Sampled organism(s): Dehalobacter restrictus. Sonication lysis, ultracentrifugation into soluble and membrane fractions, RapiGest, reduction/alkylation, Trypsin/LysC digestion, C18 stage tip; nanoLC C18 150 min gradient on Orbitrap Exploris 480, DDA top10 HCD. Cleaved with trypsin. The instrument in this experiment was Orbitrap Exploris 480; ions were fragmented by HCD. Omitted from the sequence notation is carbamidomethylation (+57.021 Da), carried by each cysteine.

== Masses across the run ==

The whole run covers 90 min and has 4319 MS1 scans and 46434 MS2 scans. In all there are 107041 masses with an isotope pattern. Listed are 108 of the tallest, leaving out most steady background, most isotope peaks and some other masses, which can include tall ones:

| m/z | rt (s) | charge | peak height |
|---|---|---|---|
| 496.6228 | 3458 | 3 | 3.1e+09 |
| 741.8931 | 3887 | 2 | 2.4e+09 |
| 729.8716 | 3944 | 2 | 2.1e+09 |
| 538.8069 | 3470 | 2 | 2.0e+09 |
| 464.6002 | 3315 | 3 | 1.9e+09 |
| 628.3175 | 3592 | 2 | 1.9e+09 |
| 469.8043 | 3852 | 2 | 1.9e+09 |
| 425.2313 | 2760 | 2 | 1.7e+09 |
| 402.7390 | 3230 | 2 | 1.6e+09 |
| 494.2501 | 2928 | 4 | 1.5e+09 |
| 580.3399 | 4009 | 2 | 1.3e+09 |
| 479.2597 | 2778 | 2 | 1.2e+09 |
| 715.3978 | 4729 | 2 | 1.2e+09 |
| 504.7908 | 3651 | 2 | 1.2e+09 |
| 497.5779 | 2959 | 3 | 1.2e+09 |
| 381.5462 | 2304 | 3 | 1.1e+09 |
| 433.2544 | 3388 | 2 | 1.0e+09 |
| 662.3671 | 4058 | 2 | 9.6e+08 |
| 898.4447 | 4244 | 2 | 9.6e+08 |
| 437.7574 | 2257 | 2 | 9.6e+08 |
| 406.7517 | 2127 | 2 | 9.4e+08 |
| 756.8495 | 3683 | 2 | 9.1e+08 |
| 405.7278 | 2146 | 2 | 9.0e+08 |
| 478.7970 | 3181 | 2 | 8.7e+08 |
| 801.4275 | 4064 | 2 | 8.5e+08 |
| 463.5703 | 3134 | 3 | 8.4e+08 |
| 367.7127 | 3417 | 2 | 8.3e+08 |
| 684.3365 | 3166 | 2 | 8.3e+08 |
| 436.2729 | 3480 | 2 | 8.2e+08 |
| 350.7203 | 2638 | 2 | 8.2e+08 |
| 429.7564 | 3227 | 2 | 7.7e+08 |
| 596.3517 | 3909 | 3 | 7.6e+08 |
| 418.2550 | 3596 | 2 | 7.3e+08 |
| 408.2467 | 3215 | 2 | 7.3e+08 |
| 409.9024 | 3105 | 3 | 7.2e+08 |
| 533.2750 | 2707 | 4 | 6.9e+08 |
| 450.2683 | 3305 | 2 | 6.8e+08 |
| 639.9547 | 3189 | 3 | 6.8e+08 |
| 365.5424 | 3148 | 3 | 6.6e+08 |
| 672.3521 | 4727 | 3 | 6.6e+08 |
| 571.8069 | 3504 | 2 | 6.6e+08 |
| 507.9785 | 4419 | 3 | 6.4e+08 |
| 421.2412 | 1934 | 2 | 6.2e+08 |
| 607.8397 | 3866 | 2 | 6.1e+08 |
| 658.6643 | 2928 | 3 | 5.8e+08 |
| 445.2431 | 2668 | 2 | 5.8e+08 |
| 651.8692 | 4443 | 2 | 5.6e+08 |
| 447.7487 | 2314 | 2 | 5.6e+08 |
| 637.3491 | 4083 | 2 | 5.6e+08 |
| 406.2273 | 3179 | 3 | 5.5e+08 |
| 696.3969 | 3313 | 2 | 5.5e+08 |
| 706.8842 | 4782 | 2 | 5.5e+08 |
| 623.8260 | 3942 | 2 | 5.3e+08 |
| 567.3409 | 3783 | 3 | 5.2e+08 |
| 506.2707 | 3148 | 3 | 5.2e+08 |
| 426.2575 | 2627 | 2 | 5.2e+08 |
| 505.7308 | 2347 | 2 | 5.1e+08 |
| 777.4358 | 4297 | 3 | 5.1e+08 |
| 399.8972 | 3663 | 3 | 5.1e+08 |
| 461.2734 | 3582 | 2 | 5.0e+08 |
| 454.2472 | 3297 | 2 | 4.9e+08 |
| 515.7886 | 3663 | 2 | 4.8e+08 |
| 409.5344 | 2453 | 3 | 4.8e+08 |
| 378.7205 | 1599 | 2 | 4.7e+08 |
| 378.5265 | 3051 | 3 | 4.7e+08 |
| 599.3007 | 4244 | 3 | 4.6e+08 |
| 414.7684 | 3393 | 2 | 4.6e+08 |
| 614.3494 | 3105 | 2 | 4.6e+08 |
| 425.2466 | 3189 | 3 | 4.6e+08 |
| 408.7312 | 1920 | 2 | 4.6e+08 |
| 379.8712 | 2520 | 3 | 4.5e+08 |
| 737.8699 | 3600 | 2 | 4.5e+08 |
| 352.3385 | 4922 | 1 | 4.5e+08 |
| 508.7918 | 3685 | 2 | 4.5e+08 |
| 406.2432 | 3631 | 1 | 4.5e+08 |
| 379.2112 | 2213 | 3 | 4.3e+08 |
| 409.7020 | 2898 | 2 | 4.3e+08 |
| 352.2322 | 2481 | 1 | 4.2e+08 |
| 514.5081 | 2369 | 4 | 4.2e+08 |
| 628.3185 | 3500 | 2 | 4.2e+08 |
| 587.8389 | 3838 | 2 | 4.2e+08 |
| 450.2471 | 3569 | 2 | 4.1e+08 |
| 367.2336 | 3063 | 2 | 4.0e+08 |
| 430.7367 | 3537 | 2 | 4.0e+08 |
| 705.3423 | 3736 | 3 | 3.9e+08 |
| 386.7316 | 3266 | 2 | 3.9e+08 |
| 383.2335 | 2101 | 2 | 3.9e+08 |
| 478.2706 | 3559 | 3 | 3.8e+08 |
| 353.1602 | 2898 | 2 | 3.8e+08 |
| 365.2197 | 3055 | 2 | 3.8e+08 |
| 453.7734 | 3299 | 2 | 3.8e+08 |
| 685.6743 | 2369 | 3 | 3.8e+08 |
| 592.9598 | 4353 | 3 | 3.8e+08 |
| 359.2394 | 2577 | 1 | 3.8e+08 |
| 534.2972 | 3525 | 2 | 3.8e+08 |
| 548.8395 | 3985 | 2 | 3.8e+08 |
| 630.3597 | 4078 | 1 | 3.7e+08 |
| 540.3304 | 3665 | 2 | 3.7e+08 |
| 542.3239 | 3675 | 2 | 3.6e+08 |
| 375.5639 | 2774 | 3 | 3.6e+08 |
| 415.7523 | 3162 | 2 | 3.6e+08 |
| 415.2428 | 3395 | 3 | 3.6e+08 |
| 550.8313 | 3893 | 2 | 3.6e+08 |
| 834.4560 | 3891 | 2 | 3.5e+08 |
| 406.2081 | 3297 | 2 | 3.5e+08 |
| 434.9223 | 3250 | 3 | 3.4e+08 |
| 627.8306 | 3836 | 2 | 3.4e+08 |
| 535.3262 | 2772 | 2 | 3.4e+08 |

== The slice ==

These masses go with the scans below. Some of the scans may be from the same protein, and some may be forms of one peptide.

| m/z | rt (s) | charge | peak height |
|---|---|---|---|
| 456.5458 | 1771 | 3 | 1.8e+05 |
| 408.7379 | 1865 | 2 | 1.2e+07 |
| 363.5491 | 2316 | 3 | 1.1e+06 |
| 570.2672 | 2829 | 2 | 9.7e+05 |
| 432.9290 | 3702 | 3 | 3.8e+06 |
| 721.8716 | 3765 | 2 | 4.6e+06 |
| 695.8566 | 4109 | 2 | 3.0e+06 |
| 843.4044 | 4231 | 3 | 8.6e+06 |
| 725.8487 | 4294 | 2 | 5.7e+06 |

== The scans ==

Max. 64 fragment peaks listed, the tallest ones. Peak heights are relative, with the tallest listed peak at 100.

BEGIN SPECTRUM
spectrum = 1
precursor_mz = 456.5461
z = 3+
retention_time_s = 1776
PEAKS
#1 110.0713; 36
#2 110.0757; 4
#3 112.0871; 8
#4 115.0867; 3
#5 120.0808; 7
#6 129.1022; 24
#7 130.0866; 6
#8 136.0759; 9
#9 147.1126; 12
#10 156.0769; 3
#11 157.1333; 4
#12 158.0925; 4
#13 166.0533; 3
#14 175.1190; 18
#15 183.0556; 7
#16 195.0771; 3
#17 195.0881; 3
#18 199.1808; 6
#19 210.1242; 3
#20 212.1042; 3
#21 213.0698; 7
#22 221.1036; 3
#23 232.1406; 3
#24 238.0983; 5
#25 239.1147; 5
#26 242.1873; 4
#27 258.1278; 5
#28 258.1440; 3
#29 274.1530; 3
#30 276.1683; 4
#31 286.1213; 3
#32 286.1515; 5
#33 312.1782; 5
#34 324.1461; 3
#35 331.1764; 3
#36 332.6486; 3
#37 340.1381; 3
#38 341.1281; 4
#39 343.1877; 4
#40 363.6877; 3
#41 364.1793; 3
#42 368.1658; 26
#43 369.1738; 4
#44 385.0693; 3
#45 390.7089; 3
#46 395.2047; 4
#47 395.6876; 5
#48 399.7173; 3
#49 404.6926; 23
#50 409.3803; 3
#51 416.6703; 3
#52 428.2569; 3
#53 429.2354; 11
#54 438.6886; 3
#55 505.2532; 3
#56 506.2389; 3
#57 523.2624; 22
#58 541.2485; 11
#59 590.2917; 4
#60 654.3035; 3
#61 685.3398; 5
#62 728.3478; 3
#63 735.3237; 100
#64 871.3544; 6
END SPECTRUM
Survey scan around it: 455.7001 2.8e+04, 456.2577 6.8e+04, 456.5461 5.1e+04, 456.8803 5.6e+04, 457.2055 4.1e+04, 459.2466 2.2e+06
Candidate: unknown

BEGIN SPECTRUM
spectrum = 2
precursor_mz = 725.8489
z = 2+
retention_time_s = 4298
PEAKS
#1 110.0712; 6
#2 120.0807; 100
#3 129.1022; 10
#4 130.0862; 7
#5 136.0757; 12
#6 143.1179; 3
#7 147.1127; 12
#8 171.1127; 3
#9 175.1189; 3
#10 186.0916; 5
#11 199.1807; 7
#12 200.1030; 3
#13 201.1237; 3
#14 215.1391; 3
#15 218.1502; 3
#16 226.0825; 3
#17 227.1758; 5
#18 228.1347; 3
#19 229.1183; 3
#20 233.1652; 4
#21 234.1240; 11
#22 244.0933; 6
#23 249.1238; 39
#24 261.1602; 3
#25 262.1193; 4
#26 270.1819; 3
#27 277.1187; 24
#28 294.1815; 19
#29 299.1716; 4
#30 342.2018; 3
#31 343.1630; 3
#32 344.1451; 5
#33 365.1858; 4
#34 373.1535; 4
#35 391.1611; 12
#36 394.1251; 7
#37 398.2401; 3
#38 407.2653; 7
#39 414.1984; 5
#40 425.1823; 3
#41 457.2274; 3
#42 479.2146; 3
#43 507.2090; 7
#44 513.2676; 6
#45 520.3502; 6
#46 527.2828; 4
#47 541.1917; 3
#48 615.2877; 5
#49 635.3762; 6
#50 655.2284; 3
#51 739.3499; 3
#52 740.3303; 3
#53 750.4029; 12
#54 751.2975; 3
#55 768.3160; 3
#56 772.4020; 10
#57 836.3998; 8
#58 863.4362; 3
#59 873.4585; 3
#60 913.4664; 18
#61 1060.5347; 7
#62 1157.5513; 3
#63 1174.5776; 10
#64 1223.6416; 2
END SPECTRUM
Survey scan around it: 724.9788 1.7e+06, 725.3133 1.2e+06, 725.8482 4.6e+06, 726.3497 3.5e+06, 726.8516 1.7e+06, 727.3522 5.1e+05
Candidate: FENFYDDLIFK
Reliability: 0.99
Next best: -
Source protein: Uncharacterized protein (GQ588_12365, A0A857DKA8)
Identified fragments:
120.0807  immonium F
129.1022  y1-H2O
130.0862  y1-NH3
136.0757  immonium Y
147.1127  y1
199.1807  int(LI-CO)
201.1237  int(DL-CO)
226.0825  int(EN-H2O)
227.1758  int(LI)
229.1183  int(DL)
233.1652  int(IF-CO)
234.1240  int(NF-CO)
244.0933  int(EN)
249.1238  a2
261.1602  int(IF)
262.1193  int(NF)
277.1187  b2
294.1815  y2
342.2018  int(DLI)
344.1451  int(DDL)
373.1535  b3-H2O
391.1611  b3
394.1251  int(YDD)
407.2653  y3
425.1823  int(NFY)
457.2274  int(DDLI)
507.2090  int(YDDL)
520.3502  y4
541.1917  int(FYDD)
635.3762  y5
750.4029  y6
913.4664  y7
1060.5347  y8
1157.5513  y9-NH3
1174.5776  y9

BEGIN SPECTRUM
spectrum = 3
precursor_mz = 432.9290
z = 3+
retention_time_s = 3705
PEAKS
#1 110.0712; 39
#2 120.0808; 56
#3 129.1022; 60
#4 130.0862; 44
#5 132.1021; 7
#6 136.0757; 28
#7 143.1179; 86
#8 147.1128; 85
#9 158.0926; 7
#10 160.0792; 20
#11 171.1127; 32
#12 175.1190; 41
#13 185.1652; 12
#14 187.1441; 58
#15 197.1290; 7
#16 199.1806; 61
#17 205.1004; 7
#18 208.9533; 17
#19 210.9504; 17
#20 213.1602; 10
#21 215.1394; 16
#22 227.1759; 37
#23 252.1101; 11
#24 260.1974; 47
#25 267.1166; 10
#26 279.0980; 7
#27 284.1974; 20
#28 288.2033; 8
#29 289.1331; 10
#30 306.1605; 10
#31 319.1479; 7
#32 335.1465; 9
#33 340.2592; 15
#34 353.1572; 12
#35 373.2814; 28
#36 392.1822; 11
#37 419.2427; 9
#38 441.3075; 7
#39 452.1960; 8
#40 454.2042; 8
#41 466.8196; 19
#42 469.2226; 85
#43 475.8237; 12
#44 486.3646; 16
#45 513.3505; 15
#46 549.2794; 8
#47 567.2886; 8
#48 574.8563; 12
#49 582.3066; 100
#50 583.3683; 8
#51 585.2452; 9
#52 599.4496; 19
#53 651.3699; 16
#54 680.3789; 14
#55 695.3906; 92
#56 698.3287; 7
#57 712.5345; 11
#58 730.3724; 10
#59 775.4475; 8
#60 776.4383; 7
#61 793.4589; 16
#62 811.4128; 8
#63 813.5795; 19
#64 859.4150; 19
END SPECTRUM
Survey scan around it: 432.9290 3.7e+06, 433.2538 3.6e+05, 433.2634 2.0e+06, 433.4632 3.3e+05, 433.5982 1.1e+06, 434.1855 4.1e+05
Candidate: MTNHTILILLK
Reliability: 0.99
Next best: -
Source protein: Uncharacterized protein (GQ588_12365, A0A857DKA8)
Identified fragments:
110.0712  immonium H
129.1022  y1-H2O
130.0862  y1-NH3
147.1128  y1
187.1441  y3²⁺
205.1004  a2
260.1974  y2
335.1465  int(TNH-H2O)
340.2592  int(ILI)
353.1572  int(TNH)
373.2814  y3
441.3075  int(TILI)
454.2042  int(TNHT)
466.8196  y8-H2O²⁺
475.8237  y8²⁺
486.3646  y4
574.8563  y10-NH3²⁺
583.3683  y10²⁺
585.2452  b5
599.4496  y5
698.3287  b6
712.5345  y6
811.4128  b7
813.5795  y7

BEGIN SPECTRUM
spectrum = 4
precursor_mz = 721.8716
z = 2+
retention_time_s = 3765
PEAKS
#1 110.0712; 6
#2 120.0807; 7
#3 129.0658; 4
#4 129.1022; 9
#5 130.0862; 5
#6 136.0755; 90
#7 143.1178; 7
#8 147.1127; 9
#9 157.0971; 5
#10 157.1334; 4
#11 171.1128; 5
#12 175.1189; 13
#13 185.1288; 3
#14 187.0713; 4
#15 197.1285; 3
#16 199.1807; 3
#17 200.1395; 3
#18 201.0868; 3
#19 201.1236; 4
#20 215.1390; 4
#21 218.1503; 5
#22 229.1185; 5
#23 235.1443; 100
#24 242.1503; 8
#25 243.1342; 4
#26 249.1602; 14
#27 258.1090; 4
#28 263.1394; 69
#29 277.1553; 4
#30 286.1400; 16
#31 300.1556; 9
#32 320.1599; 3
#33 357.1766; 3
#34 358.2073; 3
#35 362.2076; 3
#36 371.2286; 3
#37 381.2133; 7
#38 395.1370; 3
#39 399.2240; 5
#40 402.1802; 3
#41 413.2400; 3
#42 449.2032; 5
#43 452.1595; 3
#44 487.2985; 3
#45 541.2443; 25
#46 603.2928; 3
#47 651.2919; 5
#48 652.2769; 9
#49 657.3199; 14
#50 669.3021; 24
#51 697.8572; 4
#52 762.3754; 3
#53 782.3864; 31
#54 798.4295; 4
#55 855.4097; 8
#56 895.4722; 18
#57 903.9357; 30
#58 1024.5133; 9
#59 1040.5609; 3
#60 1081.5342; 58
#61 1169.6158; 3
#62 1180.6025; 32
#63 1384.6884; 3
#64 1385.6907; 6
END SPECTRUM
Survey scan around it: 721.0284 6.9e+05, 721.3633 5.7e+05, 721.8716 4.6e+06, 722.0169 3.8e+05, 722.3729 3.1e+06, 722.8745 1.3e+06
Candidate: VYVGEIIQCYAK
Reliability: 0.99
Next best: -
Source protein: Flavin reductase family protein (GQ588_08880, A0A857DIH5)
Identified fragments:
129.1022  y1-H2O
130.0862  y1-NH3
136.0755  immonium Y
147.1127  y1
157.0971  int(VG)
187.0713  int(GE)
200.1395  y2-H2O
201.1236  y2-NH3
215.1390  int(EI-CO)
218.1503  y2
235.1443  a2
242.1503  int(IQ)
243.1342  int(EI)
263.1394  b2
286.1400  int(VGE)
300.1556  int(GEI)
320.1599  int(YVG)
362.2076  b3
381.2133  y3
395.1370  int(CYA)
399.2240  int(VGEI)
402.1802  int(IQC)
413.2400  int(GEII)
449.2032  int(YVGE)
452.1595  int(QCY)
541.2443  y4
652.2769  y5-NH3
669.3021  y5
782.3864  y6
895.4722  y7
1024.5133  y8
1081.5342  y9
1180.6025  y10

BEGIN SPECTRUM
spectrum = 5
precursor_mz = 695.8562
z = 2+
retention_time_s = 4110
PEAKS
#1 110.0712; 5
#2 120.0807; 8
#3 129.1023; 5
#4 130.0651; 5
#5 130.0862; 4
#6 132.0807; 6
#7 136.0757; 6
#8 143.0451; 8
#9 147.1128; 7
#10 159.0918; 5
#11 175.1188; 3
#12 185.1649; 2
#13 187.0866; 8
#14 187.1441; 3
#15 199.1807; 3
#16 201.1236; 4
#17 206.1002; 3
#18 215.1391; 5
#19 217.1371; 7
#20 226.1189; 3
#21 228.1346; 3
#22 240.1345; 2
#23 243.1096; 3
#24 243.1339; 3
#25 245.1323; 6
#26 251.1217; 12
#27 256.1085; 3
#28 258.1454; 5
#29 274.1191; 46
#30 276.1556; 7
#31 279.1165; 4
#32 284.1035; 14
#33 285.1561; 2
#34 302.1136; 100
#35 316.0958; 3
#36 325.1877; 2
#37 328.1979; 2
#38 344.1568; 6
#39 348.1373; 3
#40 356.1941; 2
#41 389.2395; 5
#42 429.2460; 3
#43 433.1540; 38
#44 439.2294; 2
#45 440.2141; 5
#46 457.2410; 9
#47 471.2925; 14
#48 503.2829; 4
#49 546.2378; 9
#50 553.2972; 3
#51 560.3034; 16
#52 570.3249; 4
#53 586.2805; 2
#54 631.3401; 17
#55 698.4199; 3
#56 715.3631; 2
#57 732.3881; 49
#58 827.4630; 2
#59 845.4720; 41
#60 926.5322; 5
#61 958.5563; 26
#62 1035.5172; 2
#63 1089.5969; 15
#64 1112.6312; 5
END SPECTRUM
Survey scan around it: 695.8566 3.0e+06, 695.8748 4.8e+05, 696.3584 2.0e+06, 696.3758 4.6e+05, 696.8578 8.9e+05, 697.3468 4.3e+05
Candidate: DWMLITAGNIEK
Reliability: 0.99
Next best: -
Source protein: Flavin reductase family protein (GQ588_08880, A0A857DIH5)
Identified fragments:
129.1023  y1-H2O
130.0862  y1-NH3
147.1128  y1
159.0918  immonium W
187.1441  int(IT-CO)
215.1391  int(IT)
217.1371  int(ML-CO)
228.1346  int(NI)
243.1096  int(AGN)
243.1339  int(IE)
245.1323  int(ML)
258.1454  y2-H2O
274.1191  a2
276.1556  y2
284.1035  b2-H2O
285.1561  int(GNI)
302.1136  b2
344.1568  int(TAGN)
356.1941  int(AGNI)
389.2395  y3
433.1540  b3
503.2829  y4
546.2378  b4
560.3034  y5
631.3401  y6
715.3631  y7-NH3
732.3881  y7
827.4630  y8-H2O
845.4720  y8
958.5563  y9
1089.5969  y10

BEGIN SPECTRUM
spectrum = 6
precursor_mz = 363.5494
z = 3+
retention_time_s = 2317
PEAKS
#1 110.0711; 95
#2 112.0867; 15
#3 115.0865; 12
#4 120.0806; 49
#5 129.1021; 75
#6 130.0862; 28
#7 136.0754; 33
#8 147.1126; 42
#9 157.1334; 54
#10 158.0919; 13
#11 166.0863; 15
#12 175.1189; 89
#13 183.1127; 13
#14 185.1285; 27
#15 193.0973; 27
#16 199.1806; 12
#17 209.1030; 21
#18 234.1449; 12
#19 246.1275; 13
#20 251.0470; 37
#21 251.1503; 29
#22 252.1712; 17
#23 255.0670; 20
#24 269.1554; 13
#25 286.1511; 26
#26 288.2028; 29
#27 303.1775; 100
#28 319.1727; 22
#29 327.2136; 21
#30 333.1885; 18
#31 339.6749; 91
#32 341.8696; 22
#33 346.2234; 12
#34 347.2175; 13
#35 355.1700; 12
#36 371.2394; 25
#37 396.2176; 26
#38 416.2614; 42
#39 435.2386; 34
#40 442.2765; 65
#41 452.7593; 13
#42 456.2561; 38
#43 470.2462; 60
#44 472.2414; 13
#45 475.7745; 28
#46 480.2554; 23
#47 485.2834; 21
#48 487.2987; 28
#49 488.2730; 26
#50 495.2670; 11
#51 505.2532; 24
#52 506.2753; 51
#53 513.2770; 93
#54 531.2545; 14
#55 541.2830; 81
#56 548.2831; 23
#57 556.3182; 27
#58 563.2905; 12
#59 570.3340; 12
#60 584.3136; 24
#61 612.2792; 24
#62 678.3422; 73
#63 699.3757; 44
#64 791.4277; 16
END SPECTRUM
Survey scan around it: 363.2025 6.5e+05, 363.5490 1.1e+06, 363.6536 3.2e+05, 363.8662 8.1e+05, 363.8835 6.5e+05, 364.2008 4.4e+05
Candidate: IALIHAHGTR
Reliability: 0.99
Next best: -
Source protein: Glycosyltransferase (GQ588_14255, A0A857DMY3)
Identified fragments:
110.0711  immonium H
112.0867  immonium R-NH3
157.1334  a2
158.0919  y1-NH3
175.1189  y1
185.1285  b2
333.1885  y3
339.6749  y6²⁺
396.2176  y7²⁺
452.7593  y8²⁺
470.2462  y4
488.2730  y9²⁺
541.2830  y5
678.3422  y6
791.4277  y7
Looks chimeric with: RIGEGAAM(ox)IR (3+), giving y2 288.2028, b3 327.2136, y3 435.2386, b4 456.2561, y4 506.2753, b5 513.2770, b6 584.3136

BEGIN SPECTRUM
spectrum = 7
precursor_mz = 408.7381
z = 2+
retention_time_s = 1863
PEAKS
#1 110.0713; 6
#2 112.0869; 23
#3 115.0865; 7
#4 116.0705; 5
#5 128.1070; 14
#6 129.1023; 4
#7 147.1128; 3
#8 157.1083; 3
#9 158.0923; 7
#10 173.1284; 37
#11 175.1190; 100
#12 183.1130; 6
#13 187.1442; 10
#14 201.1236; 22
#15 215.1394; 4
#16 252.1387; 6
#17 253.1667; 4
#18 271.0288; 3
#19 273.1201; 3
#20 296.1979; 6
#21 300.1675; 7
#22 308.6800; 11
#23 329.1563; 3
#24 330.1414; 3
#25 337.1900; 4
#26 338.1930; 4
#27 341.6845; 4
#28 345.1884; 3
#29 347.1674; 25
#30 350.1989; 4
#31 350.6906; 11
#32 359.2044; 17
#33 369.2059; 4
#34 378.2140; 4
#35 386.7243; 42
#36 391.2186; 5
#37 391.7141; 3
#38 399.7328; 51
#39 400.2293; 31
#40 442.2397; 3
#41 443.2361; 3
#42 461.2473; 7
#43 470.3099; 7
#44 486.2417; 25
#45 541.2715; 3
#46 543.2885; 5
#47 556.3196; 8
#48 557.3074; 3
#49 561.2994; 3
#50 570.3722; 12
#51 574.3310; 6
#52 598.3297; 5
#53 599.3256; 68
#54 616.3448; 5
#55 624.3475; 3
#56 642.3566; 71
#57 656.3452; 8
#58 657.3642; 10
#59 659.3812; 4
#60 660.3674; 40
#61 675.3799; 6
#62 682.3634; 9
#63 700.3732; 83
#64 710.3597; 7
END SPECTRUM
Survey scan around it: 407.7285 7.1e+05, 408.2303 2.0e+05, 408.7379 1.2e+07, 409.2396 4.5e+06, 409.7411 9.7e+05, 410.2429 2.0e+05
Candidate: VTLRGDR
Reliability: 0.99
Next best: -
Identified fragments:
112.0869  immonium R-NH3
157.1083  y1-H2O
158.0923  y1-NH3
173.1284  a2
175.1190  y1
183.1130  b2-H2O
187.1442  int(TL-CO)
201.1236  b2
215.1394  int(TL)
252.1387  y4²⁺
273.1201  y2-NH3
296.1979  b3-H2O
300.1675  y5-NH3²⁺
308.6800  y5²⁺
329.1563  y3-H2O
330.1414  y3-NH3
347.1674  y3
350.1989  y6-H2O²⁺
350.6906  y6-NH3²⁺
359.2044  y6²⁺
399.7328  p-H2O²⁺
400.2293  p-NH3²⁺
442.2397  int(LRGD)
470.3099  b4
486.2417  y4-NH3
599.3256  y5-NH3
624.3475  b6-H2O
642.3566  b6
700.3732  y6-NH3

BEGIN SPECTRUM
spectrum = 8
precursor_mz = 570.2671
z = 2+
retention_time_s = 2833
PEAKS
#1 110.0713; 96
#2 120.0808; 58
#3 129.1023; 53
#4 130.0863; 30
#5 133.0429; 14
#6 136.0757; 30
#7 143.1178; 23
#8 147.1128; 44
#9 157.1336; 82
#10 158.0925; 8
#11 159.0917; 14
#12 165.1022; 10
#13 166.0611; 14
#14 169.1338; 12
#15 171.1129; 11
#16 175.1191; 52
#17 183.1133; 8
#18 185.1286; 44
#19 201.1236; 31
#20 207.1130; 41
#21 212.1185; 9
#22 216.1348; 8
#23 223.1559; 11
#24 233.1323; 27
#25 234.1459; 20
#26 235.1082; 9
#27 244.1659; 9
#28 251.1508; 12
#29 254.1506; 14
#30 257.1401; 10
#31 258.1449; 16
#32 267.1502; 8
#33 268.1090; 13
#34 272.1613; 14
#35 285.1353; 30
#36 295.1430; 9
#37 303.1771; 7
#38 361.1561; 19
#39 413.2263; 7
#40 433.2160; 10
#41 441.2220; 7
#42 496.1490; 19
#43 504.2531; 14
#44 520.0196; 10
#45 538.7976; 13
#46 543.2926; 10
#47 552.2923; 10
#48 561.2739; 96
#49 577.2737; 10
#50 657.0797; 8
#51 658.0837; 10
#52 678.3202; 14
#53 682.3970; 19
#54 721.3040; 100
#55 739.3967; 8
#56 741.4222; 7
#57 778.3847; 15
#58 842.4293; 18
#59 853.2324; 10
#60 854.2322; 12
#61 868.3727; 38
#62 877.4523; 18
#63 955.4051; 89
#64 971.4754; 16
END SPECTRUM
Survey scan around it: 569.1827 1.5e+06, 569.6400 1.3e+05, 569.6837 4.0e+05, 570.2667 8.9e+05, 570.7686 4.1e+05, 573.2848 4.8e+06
Candidate: ALSFCGANSGR
Reliability: 0.99
Next best: -
Source protein: Flavin reductase family protein (GQ588_08880, A0A857DIH5)
Identified fragments:
120.0808  immonium F
133.0429  immonium C(cam)
157.1336  a2
158.0925  y1-NH3
175.1191  y1
183.1133  int(LS-H2O)
185.1286  b2
201.1236  int(LS)
207.1130  int(SF-CO)
235.1082  int(SF)
244.1659  a3
254.1506  b3-H2O
272.1613  b3
361.1561  y7²⁺
433.2160  y4
504.2531  y5
561.2739  y6
721.3040  y7
868.3727  y8
955.4051  y9

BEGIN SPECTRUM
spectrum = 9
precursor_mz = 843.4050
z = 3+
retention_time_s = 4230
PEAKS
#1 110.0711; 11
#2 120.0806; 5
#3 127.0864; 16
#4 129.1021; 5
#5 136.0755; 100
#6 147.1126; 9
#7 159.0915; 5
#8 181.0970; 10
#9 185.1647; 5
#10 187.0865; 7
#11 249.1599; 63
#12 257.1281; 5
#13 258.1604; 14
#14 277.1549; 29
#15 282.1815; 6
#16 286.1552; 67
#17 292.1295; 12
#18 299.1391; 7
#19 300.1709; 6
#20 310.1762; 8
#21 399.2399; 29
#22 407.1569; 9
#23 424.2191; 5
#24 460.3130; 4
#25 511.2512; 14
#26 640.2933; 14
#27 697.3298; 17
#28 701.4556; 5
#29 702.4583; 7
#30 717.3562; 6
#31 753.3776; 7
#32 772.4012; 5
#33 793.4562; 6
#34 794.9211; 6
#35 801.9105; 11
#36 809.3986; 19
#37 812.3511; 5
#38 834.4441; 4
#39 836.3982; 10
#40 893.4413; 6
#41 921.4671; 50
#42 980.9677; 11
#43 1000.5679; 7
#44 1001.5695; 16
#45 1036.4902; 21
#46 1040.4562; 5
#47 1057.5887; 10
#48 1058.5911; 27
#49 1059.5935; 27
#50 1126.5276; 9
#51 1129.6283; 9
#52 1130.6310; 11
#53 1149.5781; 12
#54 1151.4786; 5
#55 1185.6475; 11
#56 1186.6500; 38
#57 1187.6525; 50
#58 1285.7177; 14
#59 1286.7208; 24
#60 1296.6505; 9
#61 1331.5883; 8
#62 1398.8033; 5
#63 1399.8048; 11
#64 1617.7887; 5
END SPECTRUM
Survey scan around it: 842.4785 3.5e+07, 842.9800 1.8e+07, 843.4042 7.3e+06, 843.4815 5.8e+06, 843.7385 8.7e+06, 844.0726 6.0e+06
Candidate: LYYQDLDPSHFLDPAIESNYK
Reliability: 0.99
Next best: -
Source protein: Flavin reductase family protein (GQ588_08880, A0A857DIH5)
Identified fragments:
110.0711  immonium H
120.0806  immonium F
129.1021  y1-H2O
136.0755  immonium Y
147.1126  y1
249.1599  a2
277.1549  b2
282.1815  int(PAI)
292.1295  int(YQ)
310.1762  y2
407.1569  int(YQD)
424.2191  y3
511.2512  y4
640.2933  y5
697.3298  int(PSHFLD)
717.3562  y12²⁺
753.3776  y6
809.3986  y14²⁺
921.4671  y8
980.9677  y17²⁺
1036.4902  y9
1126.5276  y19²⁺
1149.5781  y10
1296.6505  y11
1617.7887  y14
Looks chimeric with: VWLVGAGPSDAGLLTVK (2+), giving b2 286.1552, b3 399.2399, y4 460.3130, y7 701.4556, y10 1000.5679, y11 1057.5887, y13 1185.6475

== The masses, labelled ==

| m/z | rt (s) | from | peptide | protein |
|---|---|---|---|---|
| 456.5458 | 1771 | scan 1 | unknown | - |
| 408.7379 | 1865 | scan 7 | VTLRGDR | - |
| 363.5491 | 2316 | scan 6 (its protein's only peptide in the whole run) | IALIHAHGTR | Glycosyltransferase (A0A857DMY3) (rests on one peptide) |
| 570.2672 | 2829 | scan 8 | ALSFCGANSGR | Flavin reductase family protein (A0A857DIH5) |
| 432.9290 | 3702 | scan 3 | MTNHTILILLK | Uncharacterized protein (A0A857DKA8) |
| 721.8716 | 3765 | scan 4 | VYVGEIIQCYAK | Flavin reductase family protein (A0A857DIH5) |
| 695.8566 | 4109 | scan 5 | DWMLITAGNIEK | Flavin reductase family protein (A0A857DIH5) |
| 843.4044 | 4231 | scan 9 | LYYQDLDPSHFLDPAIESNYK | Flavin reductase family protein (A0A857DIH5) |
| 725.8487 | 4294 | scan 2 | FENFYDDLIFK | Uncharacterized protein (A0A857DKA8) |

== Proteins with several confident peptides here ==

- Scans 2 and 3: 2 peptides of Uncharacterized protein (GQ588_12365, A0A857DKA8). These scans cover residues 39-49 and 79-89 of its 94 residues.
- Scans 4, 5, 8 and 9: 4 peptides of Flavin reductase family protein (GQ588_08880, A0A857DIH5). These scans cover residues 24-35, 87-97, 131-151 and 158-169 of its 169 residues.